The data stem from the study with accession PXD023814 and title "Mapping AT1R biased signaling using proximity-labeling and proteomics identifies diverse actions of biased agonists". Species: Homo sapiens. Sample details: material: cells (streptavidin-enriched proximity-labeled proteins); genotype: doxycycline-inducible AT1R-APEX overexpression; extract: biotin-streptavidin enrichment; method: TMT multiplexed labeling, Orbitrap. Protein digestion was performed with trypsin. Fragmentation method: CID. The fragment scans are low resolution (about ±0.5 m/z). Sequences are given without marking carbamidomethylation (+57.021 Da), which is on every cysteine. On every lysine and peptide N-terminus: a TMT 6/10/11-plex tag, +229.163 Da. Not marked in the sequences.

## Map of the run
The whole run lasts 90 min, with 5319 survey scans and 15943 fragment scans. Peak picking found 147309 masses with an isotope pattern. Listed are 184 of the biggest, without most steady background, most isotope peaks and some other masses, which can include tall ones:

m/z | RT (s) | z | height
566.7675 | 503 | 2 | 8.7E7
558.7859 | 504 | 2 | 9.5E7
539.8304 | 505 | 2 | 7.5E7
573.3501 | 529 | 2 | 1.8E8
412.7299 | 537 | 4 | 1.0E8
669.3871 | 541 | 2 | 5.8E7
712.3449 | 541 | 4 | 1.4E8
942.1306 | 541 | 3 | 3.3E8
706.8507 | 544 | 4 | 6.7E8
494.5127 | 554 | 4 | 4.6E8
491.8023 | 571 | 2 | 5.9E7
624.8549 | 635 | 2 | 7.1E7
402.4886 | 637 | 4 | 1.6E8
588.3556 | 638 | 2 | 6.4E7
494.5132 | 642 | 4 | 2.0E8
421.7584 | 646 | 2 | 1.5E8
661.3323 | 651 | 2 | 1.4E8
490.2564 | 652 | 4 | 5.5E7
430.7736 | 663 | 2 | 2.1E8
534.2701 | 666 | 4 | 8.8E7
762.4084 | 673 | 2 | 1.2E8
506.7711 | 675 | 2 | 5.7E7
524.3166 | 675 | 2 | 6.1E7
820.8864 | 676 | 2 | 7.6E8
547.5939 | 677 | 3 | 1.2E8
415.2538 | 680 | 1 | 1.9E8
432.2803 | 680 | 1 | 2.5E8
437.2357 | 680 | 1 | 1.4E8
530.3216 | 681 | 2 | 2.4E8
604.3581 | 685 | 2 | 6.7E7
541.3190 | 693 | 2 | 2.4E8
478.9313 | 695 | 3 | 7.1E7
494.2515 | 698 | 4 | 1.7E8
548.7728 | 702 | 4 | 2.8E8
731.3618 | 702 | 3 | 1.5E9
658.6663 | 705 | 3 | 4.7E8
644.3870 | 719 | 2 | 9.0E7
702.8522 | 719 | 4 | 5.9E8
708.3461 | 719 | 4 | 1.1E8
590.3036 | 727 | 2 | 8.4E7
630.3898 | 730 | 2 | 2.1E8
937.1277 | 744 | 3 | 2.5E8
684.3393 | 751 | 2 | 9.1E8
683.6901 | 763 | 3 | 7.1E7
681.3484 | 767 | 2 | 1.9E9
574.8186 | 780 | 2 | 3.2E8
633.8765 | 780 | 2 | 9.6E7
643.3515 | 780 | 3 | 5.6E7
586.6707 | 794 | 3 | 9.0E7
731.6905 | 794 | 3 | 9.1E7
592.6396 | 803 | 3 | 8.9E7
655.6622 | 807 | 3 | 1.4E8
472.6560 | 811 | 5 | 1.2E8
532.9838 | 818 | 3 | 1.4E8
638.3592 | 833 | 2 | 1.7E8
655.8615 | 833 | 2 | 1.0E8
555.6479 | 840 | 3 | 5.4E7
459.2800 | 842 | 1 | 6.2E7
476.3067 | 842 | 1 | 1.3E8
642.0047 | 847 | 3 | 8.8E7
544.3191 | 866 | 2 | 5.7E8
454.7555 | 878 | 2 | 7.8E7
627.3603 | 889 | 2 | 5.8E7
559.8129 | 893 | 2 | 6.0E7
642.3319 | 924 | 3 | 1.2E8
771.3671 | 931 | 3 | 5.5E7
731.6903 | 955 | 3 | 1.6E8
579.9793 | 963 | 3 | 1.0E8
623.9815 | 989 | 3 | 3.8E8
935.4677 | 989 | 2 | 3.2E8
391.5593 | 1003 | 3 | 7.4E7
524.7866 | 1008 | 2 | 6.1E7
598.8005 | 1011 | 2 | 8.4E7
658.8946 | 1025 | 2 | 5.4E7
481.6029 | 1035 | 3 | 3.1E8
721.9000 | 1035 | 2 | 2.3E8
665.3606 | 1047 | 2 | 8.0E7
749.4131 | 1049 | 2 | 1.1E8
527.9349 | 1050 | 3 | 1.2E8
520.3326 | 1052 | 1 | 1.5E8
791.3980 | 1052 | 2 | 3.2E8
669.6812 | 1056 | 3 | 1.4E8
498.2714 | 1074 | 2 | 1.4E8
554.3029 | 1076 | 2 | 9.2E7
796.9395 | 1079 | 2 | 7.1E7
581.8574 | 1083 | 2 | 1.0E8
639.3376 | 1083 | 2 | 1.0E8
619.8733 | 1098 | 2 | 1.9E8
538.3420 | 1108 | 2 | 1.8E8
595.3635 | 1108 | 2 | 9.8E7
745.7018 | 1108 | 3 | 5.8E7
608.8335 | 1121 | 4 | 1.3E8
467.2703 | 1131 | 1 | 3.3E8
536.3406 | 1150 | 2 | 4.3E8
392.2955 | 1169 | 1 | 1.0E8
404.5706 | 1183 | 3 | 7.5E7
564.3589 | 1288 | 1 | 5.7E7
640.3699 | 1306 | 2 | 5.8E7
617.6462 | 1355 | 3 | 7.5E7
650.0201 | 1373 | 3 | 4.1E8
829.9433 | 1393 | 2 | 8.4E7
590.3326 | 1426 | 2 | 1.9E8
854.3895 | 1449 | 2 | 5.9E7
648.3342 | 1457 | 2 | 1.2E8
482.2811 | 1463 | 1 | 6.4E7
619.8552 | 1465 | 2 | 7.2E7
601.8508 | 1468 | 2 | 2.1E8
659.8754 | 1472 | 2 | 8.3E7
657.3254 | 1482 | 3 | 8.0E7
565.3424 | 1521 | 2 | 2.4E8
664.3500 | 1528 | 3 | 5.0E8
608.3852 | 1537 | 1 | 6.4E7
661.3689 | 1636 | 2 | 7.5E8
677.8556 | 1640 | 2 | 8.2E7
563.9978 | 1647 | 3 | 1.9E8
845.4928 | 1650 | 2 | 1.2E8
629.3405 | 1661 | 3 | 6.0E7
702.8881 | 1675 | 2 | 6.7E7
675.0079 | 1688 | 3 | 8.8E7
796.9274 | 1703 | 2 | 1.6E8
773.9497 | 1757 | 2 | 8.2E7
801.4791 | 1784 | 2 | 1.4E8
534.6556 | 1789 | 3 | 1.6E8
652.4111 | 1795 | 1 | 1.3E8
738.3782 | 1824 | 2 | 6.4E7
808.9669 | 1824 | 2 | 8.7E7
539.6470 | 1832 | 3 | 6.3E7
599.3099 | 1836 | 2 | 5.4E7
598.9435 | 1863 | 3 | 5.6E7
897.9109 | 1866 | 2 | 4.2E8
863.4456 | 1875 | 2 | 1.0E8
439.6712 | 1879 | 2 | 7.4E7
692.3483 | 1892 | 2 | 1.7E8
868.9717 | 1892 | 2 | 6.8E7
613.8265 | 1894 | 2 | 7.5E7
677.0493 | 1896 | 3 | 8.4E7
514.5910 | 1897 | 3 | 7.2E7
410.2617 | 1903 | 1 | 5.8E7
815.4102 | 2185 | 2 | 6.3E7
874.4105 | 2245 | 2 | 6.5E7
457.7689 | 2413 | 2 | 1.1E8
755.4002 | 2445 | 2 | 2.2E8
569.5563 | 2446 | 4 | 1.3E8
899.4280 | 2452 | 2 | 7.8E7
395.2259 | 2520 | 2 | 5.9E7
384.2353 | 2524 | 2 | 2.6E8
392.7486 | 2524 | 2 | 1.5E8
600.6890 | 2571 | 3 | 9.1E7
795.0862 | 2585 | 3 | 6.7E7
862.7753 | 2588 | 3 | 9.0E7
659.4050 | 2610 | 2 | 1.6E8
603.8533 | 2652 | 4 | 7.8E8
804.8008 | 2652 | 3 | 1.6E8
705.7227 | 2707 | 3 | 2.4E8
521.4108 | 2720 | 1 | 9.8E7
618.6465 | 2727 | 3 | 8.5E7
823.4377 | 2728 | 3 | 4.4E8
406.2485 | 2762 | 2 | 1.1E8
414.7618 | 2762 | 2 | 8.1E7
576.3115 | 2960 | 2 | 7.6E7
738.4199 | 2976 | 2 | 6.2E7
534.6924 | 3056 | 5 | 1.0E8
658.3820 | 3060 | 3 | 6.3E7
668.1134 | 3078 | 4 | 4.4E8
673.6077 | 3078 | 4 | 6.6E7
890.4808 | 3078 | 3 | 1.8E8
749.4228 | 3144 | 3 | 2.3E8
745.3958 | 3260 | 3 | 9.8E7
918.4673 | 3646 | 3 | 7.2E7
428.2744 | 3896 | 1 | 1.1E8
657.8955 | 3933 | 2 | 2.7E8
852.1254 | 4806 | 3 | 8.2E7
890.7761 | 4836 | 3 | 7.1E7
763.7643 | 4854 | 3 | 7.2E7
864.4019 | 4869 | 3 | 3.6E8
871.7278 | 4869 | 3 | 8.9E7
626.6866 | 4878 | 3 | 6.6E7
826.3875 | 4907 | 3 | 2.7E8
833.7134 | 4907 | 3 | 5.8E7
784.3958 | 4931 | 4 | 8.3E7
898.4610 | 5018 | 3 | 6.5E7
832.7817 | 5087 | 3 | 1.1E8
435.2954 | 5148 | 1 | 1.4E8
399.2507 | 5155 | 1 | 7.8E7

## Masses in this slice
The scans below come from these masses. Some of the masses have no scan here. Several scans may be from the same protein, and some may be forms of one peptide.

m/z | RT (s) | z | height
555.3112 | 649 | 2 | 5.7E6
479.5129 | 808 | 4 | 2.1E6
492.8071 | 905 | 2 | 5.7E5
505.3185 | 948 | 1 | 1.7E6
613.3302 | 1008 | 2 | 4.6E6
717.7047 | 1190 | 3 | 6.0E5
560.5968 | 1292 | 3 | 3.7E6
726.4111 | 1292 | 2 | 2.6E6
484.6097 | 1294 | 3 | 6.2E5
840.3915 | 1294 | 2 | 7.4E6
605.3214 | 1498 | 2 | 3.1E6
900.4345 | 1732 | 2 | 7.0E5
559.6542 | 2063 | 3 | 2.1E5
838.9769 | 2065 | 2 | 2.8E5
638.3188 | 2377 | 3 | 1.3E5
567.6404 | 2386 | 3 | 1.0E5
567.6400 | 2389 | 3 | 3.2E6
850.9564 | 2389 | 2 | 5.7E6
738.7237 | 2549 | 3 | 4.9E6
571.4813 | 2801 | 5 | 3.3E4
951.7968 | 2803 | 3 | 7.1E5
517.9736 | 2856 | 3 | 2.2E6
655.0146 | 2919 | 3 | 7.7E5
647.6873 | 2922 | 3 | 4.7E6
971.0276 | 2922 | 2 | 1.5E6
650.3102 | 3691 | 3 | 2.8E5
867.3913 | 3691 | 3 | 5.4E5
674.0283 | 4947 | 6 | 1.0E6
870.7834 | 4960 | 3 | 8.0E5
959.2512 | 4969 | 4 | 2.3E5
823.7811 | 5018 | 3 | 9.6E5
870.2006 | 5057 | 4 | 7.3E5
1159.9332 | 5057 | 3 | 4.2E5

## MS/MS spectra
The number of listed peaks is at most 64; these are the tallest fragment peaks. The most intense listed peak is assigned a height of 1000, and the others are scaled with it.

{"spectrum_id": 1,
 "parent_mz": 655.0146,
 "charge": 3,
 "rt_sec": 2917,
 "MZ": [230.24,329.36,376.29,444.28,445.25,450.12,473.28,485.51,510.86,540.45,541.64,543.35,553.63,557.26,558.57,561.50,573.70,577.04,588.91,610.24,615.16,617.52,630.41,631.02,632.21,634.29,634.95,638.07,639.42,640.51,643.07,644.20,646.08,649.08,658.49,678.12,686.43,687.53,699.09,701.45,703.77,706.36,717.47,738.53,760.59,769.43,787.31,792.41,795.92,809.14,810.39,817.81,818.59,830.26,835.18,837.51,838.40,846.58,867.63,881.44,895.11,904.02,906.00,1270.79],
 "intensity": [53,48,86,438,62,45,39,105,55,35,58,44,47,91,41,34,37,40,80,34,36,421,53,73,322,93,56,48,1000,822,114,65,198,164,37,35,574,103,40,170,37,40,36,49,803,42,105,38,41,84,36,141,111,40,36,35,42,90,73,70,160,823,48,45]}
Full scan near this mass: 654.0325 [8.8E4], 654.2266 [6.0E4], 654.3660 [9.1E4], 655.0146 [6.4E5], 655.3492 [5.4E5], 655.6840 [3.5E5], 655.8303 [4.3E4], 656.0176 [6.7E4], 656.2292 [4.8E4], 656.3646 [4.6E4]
Ion assignments: -
Match: none found

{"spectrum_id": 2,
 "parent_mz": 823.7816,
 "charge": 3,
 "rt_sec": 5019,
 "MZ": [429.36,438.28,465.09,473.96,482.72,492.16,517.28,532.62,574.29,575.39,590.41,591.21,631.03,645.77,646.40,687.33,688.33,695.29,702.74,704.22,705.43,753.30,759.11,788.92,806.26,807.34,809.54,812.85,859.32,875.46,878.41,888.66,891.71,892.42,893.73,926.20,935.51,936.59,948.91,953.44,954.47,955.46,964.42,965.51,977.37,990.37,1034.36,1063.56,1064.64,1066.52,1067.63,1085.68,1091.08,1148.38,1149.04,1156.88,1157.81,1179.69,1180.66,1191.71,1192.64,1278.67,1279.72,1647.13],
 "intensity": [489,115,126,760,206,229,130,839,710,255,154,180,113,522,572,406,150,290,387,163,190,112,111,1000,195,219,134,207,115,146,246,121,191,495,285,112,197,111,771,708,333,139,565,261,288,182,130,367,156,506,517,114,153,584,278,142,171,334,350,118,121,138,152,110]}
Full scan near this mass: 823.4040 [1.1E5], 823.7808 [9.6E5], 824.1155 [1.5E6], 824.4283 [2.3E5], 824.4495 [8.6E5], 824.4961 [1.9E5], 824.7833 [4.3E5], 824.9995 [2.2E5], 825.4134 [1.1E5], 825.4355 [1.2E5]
Ion assignments: 517.28 is y4, 574.29 is y5 +G, 687.33 is y6 +I, 953.44 is y8 +EH, 1066.52 is y9 +I, 1179.69 is y10 +L, 590.41 is y10^2, 1278.67 is y11 +V, 704.22 is y12^2 +Q, 753.30 is y13^2 +V, 788.92 is y14^2 +A, 492.16 is b2 +FD, 591.21 is b3 +V, 705.43 is b4 +N, 964.42 is b7 +TSA, 482.72 is b7^2, 1063.56 is b8 +V, 1191.71 is b9 +Q, 645.77 is b10^2 +V, 702.74 is b11^2 +L, 759.11 is b12^2 +I, 892.42 is b14^2 +EH, 948.91 is b15^2 +I, 977.37 is b16^2 +G, 1034.36 is b17^2 +N, 1091.08 is b18^2 +L, 1148.38 is b19^2 +D, 807.34 is y7-17, 935.51 is y8-18, 631.03 is y11-18^2, 875.46 is b6-18, 575.39 is y5 iso1, 936.59 is y8-18 iso1, 954.47 is y8 iso1, 965.51 is b7 iso1, 1064.64 is b8 iso1
Match: FDVNTSAVQVLIEHIGNLDR
Estimated probability: 0.99
From: Clathrin heavy chain 1 (CLTC, Q00610)

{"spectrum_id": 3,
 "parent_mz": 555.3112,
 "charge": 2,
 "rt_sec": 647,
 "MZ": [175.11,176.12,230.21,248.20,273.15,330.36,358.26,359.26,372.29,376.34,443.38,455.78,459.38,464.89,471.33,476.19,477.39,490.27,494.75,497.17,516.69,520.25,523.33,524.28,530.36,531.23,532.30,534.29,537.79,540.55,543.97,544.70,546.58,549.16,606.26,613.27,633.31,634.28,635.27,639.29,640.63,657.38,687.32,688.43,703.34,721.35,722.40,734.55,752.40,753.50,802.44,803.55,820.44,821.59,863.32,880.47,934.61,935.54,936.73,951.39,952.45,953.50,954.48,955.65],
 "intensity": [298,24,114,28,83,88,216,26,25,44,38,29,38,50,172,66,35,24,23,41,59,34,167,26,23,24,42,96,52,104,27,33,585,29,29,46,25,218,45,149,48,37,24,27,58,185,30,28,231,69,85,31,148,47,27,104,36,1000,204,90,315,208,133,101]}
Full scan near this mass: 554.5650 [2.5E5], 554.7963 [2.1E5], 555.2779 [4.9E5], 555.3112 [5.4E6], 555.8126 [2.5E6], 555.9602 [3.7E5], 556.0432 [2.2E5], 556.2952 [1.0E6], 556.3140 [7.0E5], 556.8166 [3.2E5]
Ion assignments: 175.11 is y1 +R, 476.19 is y4 +SVD, 639.29 is y5 +Y, 752.40 is y6 +L, 358.26 is b1 +Q, 471.33 is b2 +L, 634.28 is b3 +Y, 721.35 is b4 +S, 820.44 is b5 +V, 935.54 is b6 +D, 273.15 is y2-17, 703.34 is b4-18, 802.44 is b5-18, 330.36 is a1, 443.38 is a2, 546.58 is prec-18^2, 359.26 is b1 iso1, 635.27 is b3 iso1, 722.40 is b4 iso1, 753.50 is y6 iso1, 821.59 is b5 iso1, 936.73 is b6 iso1
Match: QLYSVDR
Estimated probability: 0.99
From: Clathrin heavy chain 1 (CLTC, Q00610) (or a close relative)

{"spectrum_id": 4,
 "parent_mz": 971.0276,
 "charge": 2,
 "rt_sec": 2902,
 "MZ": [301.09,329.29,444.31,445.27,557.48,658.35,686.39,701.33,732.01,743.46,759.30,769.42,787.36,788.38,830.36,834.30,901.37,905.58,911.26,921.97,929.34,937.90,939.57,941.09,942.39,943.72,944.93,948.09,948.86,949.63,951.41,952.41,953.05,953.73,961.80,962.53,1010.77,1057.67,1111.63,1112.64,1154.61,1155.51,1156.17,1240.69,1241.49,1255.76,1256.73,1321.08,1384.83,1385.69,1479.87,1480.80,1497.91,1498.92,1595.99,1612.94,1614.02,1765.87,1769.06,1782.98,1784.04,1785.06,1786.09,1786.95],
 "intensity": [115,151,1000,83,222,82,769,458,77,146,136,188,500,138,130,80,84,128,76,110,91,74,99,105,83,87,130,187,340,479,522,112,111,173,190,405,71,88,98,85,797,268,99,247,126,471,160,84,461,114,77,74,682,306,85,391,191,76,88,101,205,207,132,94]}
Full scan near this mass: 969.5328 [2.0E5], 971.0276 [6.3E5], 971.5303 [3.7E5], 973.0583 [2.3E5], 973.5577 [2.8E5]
Ion assignments: 701.33 is y7, 830.36 is y8 +E, 943.72 is y9 +L, 1057.67 is y10 +N, 1154.61 is y11 +P, 1255.76 is y12 +T, 1384.83 is y13 +E, 1497.91 is y14 +I, 444.31 is b2 +VD, 557.48 is b3 +I, 686.39 is b4 +E, 787.36 is b5 +T, 1111.63 is b8 +PNL, 1240.69 is b9 +E, 1479.87 is y14-18, 769.42 is b5-18, 658.35 is a4, 329.29 is y3 or b1, 1595.99 is b13-17 or y15-17, 1612.94 is y15 or b13, 445.27 is b2 iso1, 788.38 is b5 iso1, 1112.64 is b8 iso1, 1155.51 is y11 iso1, 1241.49 is b9 iso1, 1256.73 is y12 iso1, 1385.69 is y13 iso1, 1498.92 is y14 iso1
Match: VDIETPNLEGTLTGPR
Estimated probability: 0.99
From: Neuroblast differentiation-associated protein AHNAK (AHNAK, Q09666)

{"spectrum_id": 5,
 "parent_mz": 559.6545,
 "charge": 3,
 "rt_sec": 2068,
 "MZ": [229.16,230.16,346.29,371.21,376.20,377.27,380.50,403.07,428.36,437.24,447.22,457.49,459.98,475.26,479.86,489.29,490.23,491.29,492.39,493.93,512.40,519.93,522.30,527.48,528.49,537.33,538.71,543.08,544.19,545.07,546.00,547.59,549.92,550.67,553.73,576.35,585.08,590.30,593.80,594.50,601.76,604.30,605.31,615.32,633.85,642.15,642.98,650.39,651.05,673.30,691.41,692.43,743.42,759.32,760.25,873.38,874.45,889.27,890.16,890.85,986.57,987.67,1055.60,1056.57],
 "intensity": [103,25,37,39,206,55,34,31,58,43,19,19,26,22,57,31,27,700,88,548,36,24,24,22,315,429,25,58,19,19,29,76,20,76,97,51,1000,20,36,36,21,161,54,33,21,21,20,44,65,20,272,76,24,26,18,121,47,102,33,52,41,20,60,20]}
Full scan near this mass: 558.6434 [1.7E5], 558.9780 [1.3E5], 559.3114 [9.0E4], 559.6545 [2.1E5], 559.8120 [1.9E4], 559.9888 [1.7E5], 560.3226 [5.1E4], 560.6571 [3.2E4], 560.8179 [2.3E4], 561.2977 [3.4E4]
Ion assignments: 376.20 is y1 +K, 491.29 is y2 +D, 604.30 is y3 +I, 691.41 is y4 +S, 759.32 is b5, 873.38 is b6 +N, 437.24 is b6^2, 986.57 is b7 +I, 493.93 is b7^2, 537.33 is b8^2 +S, 593.80 is b9^2 +I, 673.30 is y4-18, 528.49 is b8-18^2, 585.08 is b9-18^2, 553.73 is prec-18^3, 377.27 is y1 iso1, 492.39 is y2 iso1, 605.31 is y3 iso1, 692.43 is y4 iso1, 874.45 is b6 iso1, 987.67 is b7 iso1
Match: ELDATNISIDK
Estimated probability: 0.99
From: Ephrin type-A receptor 3 (EPHA3, P29320)

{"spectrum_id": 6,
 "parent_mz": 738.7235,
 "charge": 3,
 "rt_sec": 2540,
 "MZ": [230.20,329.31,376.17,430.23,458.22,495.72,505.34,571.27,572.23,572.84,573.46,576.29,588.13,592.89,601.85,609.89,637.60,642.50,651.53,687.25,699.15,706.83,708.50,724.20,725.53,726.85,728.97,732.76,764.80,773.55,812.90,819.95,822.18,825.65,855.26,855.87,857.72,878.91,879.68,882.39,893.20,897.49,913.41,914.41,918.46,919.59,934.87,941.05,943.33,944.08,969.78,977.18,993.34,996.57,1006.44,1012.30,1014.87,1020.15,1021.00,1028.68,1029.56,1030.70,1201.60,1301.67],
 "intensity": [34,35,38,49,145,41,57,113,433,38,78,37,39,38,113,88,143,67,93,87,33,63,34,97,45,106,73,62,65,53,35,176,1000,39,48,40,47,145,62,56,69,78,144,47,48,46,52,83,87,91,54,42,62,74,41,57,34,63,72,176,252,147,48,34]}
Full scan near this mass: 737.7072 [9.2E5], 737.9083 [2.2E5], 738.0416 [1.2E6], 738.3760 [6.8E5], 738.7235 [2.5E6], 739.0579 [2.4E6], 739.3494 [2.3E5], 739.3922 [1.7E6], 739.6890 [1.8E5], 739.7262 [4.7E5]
Ion assignments: -
Match: none found

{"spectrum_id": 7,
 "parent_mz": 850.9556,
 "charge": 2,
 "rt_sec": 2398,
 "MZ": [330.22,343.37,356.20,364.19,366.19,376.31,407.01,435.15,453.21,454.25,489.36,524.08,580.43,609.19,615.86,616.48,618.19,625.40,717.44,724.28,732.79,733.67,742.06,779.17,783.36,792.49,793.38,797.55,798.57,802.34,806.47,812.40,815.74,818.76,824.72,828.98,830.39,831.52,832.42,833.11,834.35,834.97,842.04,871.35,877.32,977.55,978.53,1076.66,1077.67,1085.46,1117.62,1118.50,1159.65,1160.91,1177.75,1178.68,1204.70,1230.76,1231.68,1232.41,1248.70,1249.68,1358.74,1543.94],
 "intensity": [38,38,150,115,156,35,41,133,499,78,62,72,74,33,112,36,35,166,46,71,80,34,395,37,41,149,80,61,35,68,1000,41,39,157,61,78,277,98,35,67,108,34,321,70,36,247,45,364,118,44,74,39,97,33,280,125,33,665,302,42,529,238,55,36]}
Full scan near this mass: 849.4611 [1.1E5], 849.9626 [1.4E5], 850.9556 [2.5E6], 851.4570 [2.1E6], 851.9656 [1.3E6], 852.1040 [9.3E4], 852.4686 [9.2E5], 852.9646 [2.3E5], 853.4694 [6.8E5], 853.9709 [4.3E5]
Ion assignments: 356.20 is y3 +HEA, 453.21 is y4 +P, 625.40 is y6 +TA, 724.28 is y7 +V, 871.35 is y8 +F, 1085.46 is y10 +TI, 1358.74 is y13 +SGE, 343.37 is b1 +I, 616.48 is b4 +SGE, 717.44 is b5 +T, 830.39 is b6 +I, 977.55 is b7 +F, 1076.66 is b8 +V, 1177.75 is b9 +T, 1248.70 is b10 +A, 742.06 is b12^2 +PH, 806.47 is b13^2 +E, 435.15 is y4-18, 812.40 is b6-18, 1159.65 is b9-18, 1230.76 is b10-18, 842.04 is prec-18^2, 454.25 is y4 iso1, 831.52 is b6 iso1, 978.53 is b7 iso1, 1077.67 is b8 iso1, 1178.68 is b9 iso1, 1231.68 is b10-18 iso1, 1249.68 is b10 iso1
Match: ISGETIFVTAPHEA
Estimated probability: 0.99
From: Clathrin heavy chain 1 (CLTC, Q00610)

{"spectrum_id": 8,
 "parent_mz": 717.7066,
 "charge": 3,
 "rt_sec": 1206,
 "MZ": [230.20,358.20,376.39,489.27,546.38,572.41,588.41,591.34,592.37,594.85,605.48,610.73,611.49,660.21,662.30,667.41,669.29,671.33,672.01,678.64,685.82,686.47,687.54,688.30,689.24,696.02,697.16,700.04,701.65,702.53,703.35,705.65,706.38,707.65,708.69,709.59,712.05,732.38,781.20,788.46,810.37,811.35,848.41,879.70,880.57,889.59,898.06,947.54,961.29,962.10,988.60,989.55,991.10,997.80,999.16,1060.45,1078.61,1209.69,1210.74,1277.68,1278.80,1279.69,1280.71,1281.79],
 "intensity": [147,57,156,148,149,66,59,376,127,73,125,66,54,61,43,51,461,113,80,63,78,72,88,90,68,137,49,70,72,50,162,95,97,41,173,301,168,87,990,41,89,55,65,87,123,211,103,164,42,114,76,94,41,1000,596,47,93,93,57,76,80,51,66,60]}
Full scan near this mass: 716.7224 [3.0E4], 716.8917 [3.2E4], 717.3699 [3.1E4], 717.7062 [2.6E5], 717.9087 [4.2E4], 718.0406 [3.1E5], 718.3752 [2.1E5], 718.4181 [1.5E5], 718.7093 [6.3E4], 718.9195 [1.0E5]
Ion assignments: -
Match: unidentified

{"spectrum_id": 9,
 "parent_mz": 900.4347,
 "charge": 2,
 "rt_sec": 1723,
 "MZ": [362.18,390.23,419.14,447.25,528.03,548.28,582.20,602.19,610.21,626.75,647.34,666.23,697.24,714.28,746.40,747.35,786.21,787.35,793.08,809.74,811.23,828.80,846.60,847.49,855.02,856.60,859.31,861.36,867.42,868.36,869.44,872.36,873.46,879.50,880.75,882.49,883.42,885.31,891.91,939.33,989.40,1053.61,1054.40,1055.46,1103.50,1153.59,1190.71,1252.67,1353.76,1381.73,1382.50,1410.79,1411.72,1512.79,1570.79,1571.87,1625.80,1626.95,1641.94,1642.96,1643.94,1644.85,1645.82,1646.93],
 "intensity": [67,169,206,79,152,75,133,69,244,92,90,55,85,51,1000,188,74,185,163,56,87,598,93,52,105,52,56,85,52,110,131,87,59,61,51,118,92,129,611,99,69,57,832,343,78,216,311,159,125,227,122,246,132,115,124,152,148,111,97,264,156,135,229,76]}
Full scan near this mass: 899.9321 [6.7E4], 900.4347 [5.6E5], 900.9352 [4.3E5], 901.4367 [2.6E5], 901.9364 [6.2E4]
Ion assignments: 548.28 is y4, 647.34 is y5 +V, 746.40 is y6 +V, 861.36 is y7 +D, 989.40 is y8 +Q, 1103.50 is y9 +N, 1190.71 is y10 +S, 1353.76 is y11 +Y, 1410.79 is y12 +G, 390.23 is b1 +C, 447.25 is b2 +G, 610.21 is b3 +Y, 697.24 is b4 +S, 811.23 is b5 +N, 939.33 is b6 +Q, 1054.40 is b7 +D, 1153.59 is b8 +V, 1252.67 is b9 +V, 1381.73 is b10 +E, 1512.79 is b11 +M, 1625.80 is b12 +I, 362.18 is a1, 582.20 is a3, 419.14 is y3 or a2, 891.91 is prec-18^2, 747.35 is y6 iso1, 1055.46 is b7 iso1, 1411.72 is y12 iso1, 1626.95 is b12 iso1
Match: CGYSNQDVVEMIR
Estimated probability: 0.99
From: Tyrosine-protein kinase transmembrane receptor ROR2 (ROR2, Q01974)

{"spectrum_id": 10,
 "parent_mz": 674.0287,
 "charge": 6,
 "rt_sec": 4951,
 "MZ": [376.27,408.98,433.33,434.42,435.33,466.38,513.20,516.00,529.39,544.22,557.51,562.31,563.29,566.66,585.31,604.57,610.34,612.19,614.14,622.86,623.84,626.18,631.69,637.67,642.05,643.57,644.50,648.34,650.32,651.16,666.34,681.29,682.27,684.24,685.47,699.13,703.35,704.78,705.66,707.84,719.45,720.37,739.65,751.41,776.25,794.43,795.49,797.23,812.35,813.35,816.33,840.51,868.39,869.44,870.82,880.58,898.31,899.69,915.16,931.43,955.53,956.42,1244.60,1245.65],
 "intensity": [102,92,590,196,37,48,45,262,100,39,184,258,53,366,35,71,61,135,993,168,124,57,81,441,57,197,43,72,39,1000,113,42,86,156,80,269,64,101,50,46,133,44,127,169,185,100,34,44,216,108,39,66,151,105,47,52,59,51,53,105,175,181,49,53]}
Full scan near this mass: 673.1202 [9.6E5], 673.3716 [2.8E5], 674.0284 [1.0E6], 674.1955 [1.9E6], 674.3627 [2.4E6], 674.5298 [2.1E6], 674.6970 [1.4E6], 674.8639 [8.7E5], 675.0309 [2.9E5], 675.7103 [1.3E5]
Ion assignments: 376.27 is y1 +K, 433.33 is y2 +G, 562.31 is y3 +E, 651.16 is y11^2, 703.35 is b5, 816.33 is b6 +I, 931.43 is b7 +D, 516.00 is b8^2 +V, 1244.60 is b10 +TL, 434.42 is y2 iso1, 563.29 is y3 iso1
Match: GEETGIDVTLPTGEVTVPGVSGDVSLPEIATGGLEGK
Estimated probability: 0.90
From: Neuroblast differentiation-associated protein AHNAK (AHNAK, Q09666)

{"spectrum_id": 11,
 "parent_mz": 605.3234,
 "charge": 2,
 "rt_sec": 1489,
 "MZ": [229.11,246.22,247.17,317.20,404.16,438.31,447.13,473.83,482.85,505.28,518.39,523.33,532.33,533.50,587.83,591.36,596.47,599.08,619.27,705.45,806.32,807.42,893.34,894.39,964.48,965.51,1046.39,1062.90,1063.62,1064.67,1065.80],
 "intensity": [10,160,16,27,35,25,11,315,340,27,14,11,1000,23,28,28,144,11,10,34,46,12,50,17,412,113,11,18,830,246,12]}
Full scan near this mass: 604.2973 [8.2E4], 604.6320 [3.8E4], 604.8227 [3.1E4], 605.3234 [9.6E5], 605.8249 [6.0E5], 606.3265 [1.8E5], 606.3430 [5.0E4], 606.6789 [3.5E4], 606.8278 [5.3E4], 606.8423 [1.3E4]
Compared with scan 2, the neutral mass is about 1259.69 Da lighter. Recurring here: that scan's b3, b4, b7 and b8.
Ion assignments: 246.22 is y2 +VQ, 317.20 is y3 +A, 404.16 is y4 +S, 505.28 is y5 +T, 591.36 is b3 +FDV, 705.45 is b4 +N, 806.32 is b5 +T, 893.34 is b6 +S, 964.48 is b7 +A, 1063.62 is b8 +V, 596.47 is prec-18^2, 807.42 is b5 iso1, 894.39 is b6 iso1, 965.51 is b7 iso1, 1064.67 is b8 iso1
Match: FDVNTSAVQ
Estimated probability: 0.90
From: Clathrin heavy chain 1 (CLTC, Q00610)

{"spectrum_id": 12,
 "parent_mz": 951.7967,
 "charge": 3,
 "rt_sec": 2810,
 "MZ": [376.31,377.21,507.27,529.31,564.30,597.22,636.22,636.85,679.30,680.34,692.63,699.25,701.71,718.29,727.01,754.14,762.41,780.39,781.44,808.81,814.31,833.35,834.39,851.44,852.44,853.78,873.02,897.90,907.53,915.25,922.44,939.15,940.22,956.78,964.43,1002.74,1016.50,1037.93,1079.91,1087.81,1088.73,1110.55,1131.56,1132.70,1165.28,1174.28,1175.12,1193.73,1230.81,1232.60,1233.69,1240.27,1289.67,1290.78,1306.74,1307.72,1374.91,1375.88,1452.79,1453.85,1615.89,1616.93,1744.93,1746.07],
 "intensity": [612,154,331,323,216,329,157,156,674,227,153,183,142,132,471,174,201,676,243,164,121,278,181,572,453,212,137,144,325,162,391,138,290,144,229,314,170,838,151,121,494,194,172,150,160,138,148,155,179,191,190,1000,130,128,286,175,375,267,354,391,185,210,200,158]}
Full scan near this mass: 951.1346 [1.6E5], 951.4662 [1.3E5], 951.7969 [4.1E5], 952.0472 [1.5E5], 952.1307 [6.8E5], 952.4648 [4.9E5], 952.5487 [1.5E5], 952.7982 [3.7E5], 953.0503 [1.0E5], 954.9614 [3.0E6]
Ion assignments: 376.31 is y1 +K, 507.27 is y2 +M, 564.30 is y3 +G, 679.30 is y4 +N[Deamidated], 780.39 is y5 +T, 851.44 is y6 +A, 1110.55 is y8 +CV, 701.71 is y10^2 +YQ, 814.31 is b5, 1016.50 is b7 +TT, 1131.56 is b8 +D, 1232.60 is b9 +T, 1289.67 is b10 +G, 1452.79 is b11 +Y, 727.01 is b11^2, 1615.89 is b12 +Y, 808.81 is b12^2, 1037.93 is b16^2, 1174.28 is b19^2 +TN[Deamidated]G, 762.41 is y5-18, 833.35 is y6-18, 377.21 is y1 iso1, 680.34 is y4 iso1, 781.44 is y5 iso1, 1132.70 is b8 iso1, 1290.78 is b10 iso1, 1453.85 is b11 iso1, 1616.93 is b12 iso1
Match: IQDLDTTDTGYYQCVATN[Deamidated]GMK
Estimated probability: 0.98
From: Tyrosine-protein kinase transmembrane receptor ROR2 (ROR2, Q01974)

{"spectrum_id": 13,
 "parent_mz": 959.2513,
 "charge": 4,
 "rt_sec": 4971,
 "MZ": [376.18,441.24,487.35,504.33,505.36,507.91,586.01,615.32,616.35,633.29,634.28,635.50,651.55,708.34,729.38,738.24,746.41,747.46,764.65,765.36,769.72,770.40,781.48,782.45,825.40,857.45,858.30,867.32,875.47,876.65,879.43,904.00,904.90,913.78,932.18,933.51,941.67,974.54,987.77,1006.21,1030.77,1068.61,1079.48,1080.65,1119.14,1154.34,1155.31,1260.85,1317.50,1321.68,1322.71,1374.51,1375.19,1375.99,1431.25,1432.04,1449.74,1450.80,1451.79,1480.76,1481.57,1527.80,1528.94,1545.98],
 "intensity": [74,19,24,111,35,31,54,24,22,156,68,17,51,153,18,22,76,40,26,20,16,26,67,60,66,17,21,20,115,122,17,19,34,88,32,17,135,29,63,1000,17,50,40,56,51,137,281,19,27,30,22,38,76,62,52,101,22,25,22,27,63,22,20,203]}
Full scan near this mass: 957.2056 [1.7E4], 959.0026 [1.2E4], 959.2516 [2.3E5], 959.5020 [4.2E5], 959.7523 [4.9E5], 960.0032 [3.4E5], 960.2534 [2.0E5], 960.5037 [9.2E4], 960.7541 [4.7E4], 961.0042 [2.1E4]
Ion assignments: 376.18 is y1 +K, 504.33 is y2 +Q, 633.29 is y3 +E, 746.41 is y4 +I, 875.47 is y5 +E, 974.54 is y6 +V, 1527.80 is y11, 507.91 is b7^2, 708.34 is b11^2, 781.48 is b12^2 +F, 1154.34 is b19^2, 487.35 is y2-17, 615.32 is y3-18, 505.36 is y2 iso1, 634.28 is y3 iso1, 747.46 is y4 iso1, 1528.94 is y11 iso1
Match: AERDELAGVMIFSTMEPEAPDLDLVEIEQK
Estimated probability: 0.90
From: Sorting nexin-9 (SNX9, Q9Y5X1)

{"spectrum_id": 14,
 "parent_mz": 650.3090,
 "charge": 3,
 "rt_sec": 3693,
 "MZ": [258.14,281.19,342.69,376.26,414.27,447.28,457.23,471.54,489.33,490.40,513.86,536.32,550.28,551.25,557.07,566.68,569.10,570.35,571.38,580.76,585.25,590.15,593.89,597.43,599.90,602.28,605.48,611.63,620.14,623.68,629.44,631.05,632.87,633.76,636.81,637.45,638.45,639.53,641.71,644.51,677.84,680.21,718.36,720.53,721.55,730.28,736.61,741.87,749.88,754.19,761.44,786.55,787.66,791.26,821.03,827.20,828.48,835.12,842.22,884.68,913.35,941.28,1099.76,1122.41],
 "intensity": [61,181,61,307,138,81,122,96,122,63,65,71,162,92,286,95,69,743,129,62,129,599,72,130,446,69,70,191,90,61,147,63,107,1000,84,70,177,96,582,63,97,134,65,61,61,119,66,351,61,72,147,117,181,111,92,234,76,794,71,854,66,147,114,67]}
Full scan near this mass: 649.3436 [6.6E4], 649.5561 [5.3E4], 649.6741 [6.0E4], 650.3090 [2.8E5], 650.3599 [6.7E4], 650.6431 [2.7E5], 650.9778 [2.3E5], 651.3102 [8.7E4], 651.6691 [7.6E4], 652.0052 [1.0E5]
Ion assignments: 281.19 is y2 +VY, 1122.41 is y9, 457.23 is b2 +QV, 570.35 is b3 +L, 741.87 is b11^2, 835.12 is b12^2 +W, 884.68 is b13^2 +V, 644.51 is prec-18^3, 571.38 is b3 iso1
Match: QVLPCPDDCPAWVY
Estimated probability: 0.70
Next best: something else (prob. 0.30)
From: Tyrosine-protein kinase transmembrane receptor ROR2 (ROR2, Q01974), if the peptide is right

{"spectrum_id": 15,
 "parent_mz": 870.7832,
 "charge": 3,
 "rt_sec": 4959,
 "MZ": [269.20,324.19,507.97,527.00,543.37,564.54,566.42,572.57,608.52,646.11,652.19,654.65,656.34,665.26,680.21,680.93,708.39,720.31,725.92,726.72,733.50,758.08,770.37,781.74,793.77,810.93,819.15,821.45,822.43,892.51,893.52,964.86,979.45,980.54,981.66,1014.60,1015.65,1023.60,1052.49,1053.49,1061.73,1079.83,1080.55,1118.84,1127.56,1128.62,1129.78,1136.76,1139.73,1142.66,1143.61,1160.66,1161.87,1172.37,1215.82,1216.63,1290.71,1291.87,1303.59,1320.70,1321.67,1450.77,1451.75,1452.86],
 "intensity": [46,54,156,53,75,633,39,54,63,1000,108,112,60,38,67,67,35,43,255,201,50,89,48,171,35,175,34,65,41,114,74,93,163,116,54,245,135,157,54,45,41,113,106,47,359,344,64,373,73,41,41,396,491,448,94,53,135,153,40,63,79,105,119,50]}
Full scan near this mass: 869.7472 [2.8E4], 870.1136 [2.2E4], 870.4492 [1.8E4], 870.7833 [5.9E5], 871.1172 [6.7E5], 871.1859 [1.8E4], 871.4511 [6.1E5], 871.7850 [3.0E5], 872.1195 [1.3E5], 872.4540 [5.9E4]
Ion assignments: 269.20 is y2 +SY, 566.42 is y5 +LLA, 665.26 is y6 +V, 1160.66 is y11, 1320.70 is y12 +C, 543.37 is b3 +EAI, 656.34 is b4 +L, 770.37 is b5 +N, 1014.60 is b7 +DE, 507.97 is b7^2, 1127.56 is b8 +I, 564.54 is b8^2, 1290.71 is b9 +Y, 646.11 is b9^2, 1450.77 is b10 +C, 725.92 is b10^2, 1079.83 is b17^2, 1142.66 is y11-18, 1015.65 is b7 iso1, 1451.75 is b10 iso1
Match: EAILNDEIYCPPETAVLLASY
Estimated probability: 0.90
From: Radixin (RDX, P35241)

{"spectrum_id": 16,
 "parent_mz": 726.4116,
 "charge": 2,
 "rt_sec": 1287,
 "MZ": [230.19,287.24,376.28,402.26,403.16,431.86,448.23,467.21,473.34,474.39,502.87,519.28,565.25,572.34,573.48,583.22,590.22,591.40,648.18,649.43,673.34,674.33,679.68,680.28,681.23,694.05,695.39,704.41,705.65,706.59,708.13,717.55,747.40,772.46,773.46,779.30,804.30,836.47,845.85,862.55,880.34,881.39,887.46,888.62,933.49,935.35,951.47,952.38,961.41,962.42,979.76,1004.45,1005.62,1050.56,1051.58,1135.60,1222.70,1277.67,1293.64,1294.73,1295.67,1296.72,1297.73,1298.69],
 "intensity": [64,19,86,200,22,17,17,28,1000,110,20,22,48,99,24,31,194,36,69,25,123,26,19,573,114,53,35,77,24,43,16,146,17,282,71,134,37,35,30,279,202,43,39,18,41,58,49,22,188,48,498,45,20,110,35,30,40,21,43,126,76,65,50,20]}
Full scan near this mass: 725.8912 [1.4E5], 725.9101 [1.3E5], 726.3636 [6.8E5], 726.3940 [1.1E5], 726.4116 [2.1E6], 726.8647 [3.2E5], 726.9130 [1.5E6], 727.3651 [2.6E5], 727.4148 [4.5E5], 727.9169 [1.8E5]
Ion assignments: 376.28 is y1 +K, 473.34 is y2 +P, 572.34 is y3 +V, 673.34 is y4 +T, 772.46 is y5 +V, 887.46 is y6 +D, 1050.56 is y7 +Y, 583.22 is y8^2 +D, 287.24 is b1 +G, 402.26 is b2 +D, 565.25 is b3 +Y, 680.28 is b4 +D, 779.30 is b5 +V, 880.34 is b6 +T, 961.41 is b7-18, 951.47 is a7, 717.55 is prec-18^2, 403.16 is b2 iso1, 474.39 is y2 iso1, 573.48 is y3 iso1, 674.33 is y4 iso1, 681.23 is b4 iso1, 773.46 is y5 iso1, 881.39 is b6 iso1, 888.62 is y6 iso1, 962.42 is b7-18 iso1, 1051.58 is y7 iso1
Match: GDYDVTVPK
Estimated probability: 0.99
From: Neuroblast differentiation-associated protein AHNAK (AHNAK, Q09666)

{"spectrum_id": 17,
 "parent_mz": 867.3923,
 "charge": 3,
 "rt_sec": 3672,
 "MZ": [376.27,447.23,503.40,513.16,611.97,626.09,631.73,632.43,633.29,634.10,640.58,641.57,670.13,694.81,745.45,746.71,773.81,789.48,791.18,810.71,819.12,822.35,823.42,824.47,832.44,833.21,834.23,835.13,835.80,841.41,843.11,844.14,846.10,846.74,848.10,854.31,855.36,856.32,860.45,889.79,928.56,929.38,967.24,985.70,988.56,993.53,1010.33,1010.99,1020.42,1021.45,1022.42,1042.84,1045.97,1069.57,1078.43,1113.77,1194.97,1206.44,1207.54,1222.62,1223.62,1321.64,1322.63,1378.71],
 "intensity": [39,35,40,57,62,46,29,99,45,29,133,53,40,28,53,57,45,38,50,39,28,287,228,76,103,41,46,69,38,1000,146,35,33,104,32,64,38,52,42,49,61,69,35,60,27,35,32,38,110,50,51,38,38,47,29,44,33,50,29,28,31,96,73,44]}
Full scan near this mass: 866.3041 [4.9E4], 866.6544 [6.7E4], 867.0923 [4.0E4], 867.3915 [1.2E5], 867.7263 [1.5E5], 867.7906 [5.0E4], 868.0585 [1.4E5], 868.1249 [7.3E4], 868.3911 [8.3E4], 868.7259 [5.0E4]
Ion assignments: 513.16 is y4, 822.35 is y7 +PVI, 1222.62 is y11, 611.97 is y11^2, 640.58 is y12^2 +G, 928.56 is y16^2, 503.40 is b2 +CI, 632.43 is b3 +E, 745.45 is b4 +L, 860.45 is b5 +D, 1020.42 is b6 +C, 1206.44 is b7 +W, 1321.64 is b8 +D, 1378.71 is b9 +G, 832.44 is a5, 633.29 is b3 iso1, 1021.45 is b6 iso1, 1207.54 is b7 iso1, 1322.63 is b8 iso1
Match: CIELDCWDGPDGMPVIYHGH
Estimated probability: 0.99
From: 1-phosphatidylinositol 4,5-bisphosphate phosphodiesterase gamma-1 (PLCG1, P19174)

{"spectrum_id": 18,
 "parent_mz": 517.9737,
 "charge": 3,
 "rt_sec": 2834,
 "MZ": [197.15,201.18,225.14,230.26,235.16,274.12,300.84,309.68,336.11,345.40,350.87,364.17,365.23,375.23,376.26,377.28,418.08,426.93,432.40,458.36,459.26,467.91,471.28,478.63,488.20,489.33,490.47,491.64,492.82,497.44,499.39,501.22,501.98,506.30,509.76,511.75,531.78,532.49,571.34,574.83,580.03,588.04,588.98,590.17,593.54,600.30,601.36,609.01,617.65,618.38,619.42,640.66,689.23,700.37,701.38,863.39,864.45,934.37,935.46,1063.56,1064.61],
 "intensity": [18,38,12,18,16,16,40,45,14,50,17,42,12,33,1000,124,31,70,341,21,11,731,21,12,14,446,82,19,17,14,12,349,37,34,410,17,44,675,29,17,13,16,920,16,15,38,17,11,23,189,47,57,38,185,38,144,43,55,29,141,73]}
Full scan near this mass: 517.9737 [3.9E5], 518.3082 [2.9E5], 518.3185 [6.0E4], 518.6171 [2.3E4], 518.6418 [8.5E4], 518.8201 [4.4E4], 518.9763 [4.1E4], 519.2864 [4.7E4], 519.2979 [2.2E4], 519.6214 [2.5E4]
Ion assignments: 376.26 is y1 +K, 489.33 is y2 +L, 618.38 is y3 +E, 309.68 is y3^2, 345.40 is y4^2 +A, 426.93 is y5^2 +Y, 458.36 is b2 +DI, 571.34 is b3 +I, 700.37 is b4 +E, 863.39 is b5 +Y, 432.40 is b5^2, 934.37 is b6 +A, 467.91 is b6^2, 1063.56 is b7 +E, 532.49 is b7^2, 588.98 is b8^2 +L, 471.28 is y2-18, 600.30 is y3-18, 377.28 is y1 iso1, 490.47 is y2 iso1, 601.36 is y3-18 iso1, 619.42 is y3 iso1, 701.38 is b4 iso1, 864.45 is b5 iso1, 935.46 is b6 iso1, 1064.61 is b7 iso1
Match: DIIEYAELK
Estimated probability: 0.99
From: Cytoplasmic FMR1-interacting protein 2 (CYFIP2, Q96F07)

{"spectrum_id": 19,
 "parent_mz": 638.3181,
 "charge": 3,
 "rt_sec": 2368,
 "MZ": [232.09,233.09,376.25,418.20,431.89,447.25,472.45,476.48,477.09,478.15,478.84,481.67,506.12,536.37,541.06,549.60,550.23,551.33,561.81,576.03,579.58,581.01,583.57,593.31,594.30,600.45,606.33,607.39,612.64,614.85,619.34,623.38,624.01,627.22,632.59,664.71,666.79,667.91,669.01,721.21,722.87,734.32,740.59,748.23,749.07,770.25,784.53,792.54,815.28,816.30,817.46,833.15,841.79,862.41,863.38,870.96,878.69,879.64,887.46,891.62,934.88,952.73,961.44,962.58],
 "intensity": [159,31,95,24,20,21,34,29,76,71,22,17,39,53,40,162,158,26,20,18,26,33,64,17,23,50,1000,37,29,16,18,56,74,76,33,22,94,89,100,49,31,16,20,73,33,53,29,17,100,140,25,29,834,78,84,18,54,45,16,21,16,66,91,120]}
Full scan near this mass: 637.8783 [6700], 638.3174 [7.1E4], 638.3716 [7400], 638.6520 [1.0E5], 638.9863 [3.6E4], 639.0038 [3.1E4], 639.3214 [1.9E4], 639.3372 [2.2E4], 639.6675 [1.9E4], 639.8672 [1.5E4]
Ion assignments: 232.09 is y2 +GR, 418.20 is y4 +AD, 815.28 is y7 +FSY, 721.21 is y12^2, 619.34 is b3 +IEF, 862.41 is b5 +EN, 961.44 is b6 +V, 549.60 is b7^2 +H, 623.38 is b8^2 +F, 666.79 is b9^2 +S, 841.79 is b12^2 +YAD
Match: IEFENVHFSYADGR
Estimated probability: 0.99
From: ATP-binding cassette sub-family B member 6 (ABCB6, Q9NP58)

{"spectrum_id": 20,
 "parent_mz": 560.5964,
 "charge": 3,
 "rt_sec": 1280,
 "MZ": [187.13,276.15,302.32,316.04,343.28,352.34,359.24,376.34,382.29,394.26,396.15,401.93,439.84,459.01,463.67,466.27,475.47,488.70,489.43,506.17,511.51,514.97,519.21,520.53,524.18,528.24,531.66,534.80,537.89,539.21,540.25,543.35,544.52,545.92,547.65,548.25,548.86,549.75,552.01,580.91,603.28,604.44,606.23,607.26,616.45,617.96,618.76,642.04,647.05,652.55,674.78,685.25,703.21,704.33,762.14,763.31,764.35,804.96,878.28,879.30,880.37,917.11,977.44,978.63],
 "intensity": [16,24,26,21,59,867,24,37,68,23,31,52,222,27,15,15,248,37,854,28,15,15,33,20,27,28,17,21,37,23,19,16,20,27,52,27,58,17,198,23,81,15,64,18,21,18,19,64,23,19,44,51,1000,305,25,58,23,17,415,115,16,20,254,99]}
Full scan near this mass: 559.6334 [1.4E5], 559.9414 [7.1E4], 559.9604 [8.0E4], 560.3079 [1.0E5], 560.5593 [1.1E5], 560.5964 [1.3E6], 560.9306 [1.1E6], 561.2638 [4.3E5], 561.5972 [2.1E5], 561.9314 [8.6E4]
Ion assignments: 359.24 is y3 +SPR, 519.21 is y4 +C, 606.23 is y5 +S, 703.21 is y6 +P, 352.34 is y6^2, 539.21 is y9^2 +CDV, 603.28 is b3 +MEL, 763.31 is b4 +C, 878.28 is b5 +D, 439.84 is b5^2, 977.44 is b6 +V, 489.43 is b6^2, 537.89 is b7^2 +P, 685.25 is y6-18, 604.44 is b3 iso1, 607.26 is y5 iso1, 704.33 is y6 iso1, 764.35 is b4 iso1, 879.30 is b5 iso1, 978.63 is b6 iso1
Match: MELCDVPSCSPR
Estimated probability: 0.99
From: Tyrosine-protein kinase transmembrane receptor ROR2 (ROR2, Q01974)

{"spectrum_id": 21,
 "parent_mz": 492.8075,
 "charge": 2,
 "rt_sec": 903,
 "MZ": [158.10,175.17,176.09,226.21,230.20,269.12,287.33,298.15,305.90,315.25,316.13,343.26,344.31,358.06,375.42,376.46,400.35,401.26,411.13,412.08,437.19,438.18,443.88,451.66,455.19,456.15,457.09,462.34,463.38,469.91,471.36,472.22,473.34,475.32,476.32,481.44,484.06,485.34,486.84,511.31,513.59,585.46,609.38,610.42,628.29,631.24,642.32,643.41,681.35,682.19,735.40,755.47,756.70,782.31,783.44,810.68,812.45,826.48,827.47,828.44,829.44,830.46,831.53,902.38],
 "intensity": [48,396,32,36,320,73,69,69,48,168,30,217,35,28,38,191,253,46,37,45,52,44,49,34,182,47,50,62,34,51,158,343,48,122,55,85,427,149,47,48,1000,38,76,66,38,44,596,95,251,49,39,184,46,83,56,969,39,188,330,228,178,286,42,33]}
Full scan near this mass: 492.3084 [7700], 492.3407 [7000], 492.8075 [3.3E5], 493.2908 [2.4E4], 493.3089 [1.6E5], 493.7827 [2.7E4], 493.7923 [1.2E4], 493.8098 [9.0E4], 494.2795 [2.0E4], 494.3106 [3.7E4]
Ion assignments: 175.17 is y1 +R, 472.22 is y4 +PAE, 585.46 is y5 +I, 642.32 is y6 +G, 343.26 is b1 +I, 400.35 is b2 +G, 513.59 is b3 +I, 681.35 is b5 +PA, 810.68 is b6 +E, 158.10 is y1-17, 455.19 is y4-17, 315.25 is a1, 485.34 is a3, 484.06 is prec-18^2, 401.26 is b2 iso1, 456.15 is y4-17 iso1, 473.34 is y4 iso1, 643.41 is y6 iso1, 682.19 is b5 iso1
Match: IGIPAER
Estimated probability: 0.98
From: Tyrosine-protein kinase transmembrane receptor ROR2 (ROR2, Q01974)

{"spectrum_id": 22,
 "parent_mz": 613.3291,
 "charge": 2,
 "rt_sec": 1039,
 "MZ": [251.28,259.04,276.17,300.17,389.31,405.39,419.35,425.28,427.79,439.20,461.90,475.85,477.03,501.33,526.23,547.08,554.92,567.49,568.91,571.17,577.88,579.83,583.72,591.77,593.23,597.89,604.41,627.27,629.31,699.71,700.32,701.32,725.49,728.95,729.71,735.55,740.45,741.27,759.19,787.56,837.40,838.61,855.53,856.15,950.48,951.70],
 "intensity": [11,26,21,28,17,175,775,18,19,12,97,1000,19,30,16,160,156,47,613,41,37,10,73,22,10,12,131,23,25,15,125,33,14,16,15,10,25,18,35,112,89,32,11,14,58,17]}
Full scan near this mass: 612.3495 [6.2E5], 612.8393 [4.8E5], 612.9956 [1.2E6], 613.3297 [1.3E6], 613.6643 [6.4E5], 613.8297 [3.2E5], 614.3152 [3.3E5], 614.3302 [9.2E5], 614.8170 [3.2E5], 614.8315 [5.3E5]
Ion assignments: 276.17 is y2 +WA, 501.33 is b3 +AAE, 629.31 is b4 +Q, 700.32 is b5 +A, 837.40 is b6 +H, 419.35 is b6^2, 950.48 is b7 +L, 475.85 is b7^2, 568.91 is b8^2 +W, 259.04 is y2-17, 604.41 is prec-18^2, 701.32 is b5 iso1
Match: AAEQAHLWA
Estimated probability: 0.99
From: Clathrin heavy chain 1 (CLTC, Q00610) (or a close relative)

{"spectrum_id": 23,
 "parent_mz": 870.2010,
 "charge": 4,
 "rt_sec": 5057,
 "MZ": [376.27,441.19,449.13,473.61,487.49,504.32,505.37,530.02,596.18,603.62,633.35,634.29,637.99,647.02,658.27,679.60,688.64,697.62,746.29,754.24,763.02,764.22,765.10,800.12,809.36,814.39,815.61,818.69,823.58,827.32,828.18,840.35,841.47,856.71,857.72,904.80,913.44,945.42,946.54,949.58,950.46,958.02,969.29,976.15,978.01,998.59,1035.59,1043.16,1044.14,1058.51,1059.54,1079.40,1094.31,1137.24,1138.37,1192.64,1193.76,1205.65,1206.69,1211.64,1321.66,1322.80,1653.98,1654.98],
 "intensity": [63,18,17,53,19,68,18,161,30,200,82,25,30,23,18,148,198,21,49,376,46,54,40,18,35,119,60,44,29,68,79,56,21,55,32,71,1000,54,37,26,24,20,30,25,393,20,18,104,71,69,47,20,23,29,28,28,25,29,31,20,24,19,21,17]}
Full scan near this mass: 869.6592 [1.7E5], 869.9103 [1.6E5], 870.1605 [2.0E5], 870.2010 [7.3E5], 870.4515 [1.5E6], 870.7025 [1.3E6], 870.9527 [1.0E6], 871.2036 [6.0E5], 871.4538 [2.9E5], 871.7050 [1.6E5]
Against scan 13, this peptide measures about 356.20 Da lighter. The peaks in common include scan 13's y1, y2, y3 and y4. Shifted by that mass, divided by the ion's charge: scan 13's b11^2 to 530.02 (b8^2 here), b12^2 to 603.62 (b9^2 here), b19^2 to 976.15 (b16^2 here).
Ion assignments: 376.27 is y1 +K, 504.32 is y2 +Q, 633.35 is y3 +E, 746.29 is y4 +I, 913.44 is y14^2, 978.01 is y15^2 +E, 1043.16 is y16^2 +M, 1137.24 is y18^2 +ST, 658.27 is b4, 814.39 is b6 +GV, 945.42 is b7 +M, 1058.51 is b8 +I, 530.02 is b8^2, 1205.65 is b9 +F, 603.62 is b9^2, 827.32 is b13^2, 976.15 is b16^2 +PEA, 505.37 is y2 iso1, 634.29 is y3 iso1, 946.54 is b7 iso1, 1059.54 is b8 iso1
Match: DELAGVMIFSTMEPEAPDLDLVEIEQK
Estimated probability: 0.99
From: Sorting nexin-9 (SNX9, Q9Y5X1)

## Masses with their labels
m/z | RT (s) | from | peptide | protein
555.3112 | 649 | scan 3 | QLYSVDR | CLTC (or a close relative)
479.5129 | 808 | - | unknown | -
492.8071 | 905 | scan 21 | IGIPAER | ROR2
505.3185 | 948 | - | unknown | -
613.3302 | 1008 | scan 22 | AAEQAHLWA | CLTC (or a close relative)
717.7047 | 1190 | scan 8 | unknown | -
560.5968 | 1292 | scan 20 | MELCDVPSCSPR | ROR2
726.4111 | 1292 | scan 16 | GDYDVTVPK | AHNAK
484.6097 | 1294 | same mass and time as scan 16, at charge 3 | GDYDVTVPK | AHNAK
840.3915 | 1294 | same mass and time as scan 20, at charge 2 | MELCDVPSCSPR | ROR2
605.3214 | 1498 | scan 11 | FDVNTSAVQ | CLTC
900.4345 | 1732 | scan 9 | CGYSNQDVVEMIR | ROR2
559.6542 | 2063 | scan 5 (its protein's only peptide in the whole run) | ELDATNISIDK | EPHA3 (rests on one peptide)
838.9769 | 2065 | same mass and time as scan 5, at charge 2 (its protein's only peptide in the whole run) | ELDATNISIDK | EPHA3 (rests on one peptide)
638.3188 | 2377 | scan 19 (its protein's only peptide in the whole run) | IEFENVHFSYADGR | ABCB6 (rests on one peptide)
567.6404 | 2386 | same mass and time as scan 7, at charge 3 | ISGETIFVTAPHEA | CLTC
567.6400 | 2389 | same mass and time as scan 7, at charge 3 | ISGETIFVTAPHEA | CLTC
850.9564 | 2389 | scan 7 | ISGETIFVTAPHEA | CLTC
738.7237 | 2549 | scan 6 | unknown | -
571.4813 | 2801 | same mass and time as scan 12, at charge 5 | IQDLDTTDTGYYQCVATN[Deamidated]GMK | ROR2
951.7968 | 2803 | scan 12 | IQDLDTTDTGYYQCVATN[Deamidated]GMK | ROR2
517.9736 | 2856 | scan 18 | DIIEYAELK | CYFIP2
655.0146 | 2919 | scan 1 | unknown | -
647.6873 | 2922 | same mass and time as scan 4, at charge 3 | VDIETPNLEGTLTGPR | AHNAK
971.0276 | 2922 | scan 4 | VDIETPNLEGTLTGPR | AHNAK
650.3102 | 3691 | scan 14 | QVLPCPDDCPAWVY (uncertain) | ROR2, if the peptide is right
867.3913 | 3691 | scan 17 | CIELDCWDGPDGMPVIYHGH | PLCG1
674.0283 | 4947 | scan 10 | GEETGIDVTLPTGEVTVPGVSGDVSLPEIATGGLEGK | AHNAK
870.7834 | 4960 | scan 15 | EAILNDEIYCPPETAVLLASY | RDX
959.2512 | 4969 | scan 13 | AERDELAGVMIFSTMEPEAPDLDLVEIEQK | SNX9
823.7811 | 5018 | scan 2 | FDVNTSAVQVLIEHIGNLDR | CLTC
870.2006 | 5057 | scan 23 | DELAGVMIFSTMEPEAPDLDLVEIEQK | SNX9
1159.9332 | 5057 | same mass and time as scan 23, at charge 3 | DELAGVMIFSTMEPEAPDLDLVEIEQK | SNX9

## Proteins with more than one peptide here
- Scans 2, 3, 7, 11 and 22: 5 peptides of Clathrin heavy chain 1 (CLTC, Q00610). These scans cover residues 182-188, 298-311, 1075-1094 and 1351-1359 of its 1675 residues. 2 of the peptides could also come from a close relative.
- Scans 4, 10 and 16: 3 peptides of Neuroblast differentiation-associated protein AHNAK (AHNAK, Q09666). These scans cover residues 446-482, 541-556 and 1467-1475 of its 5890 residues.
- Scans 9, 12, 20 and 21: 4 peptides of Tyrosine-protein kinase transmembrane receptor ROR2 (ROR2, Q01974). These scans cover residues 122-142, 303-309, 386-397 and 694-706 of its 943 residues. Scan 14 may belong here too.
- Scans 13 and 23: 2 peptides of Sorting nexin-9 (SNX9, Q9Y5X1). These scans cover residues 369-398 of its 595 residues.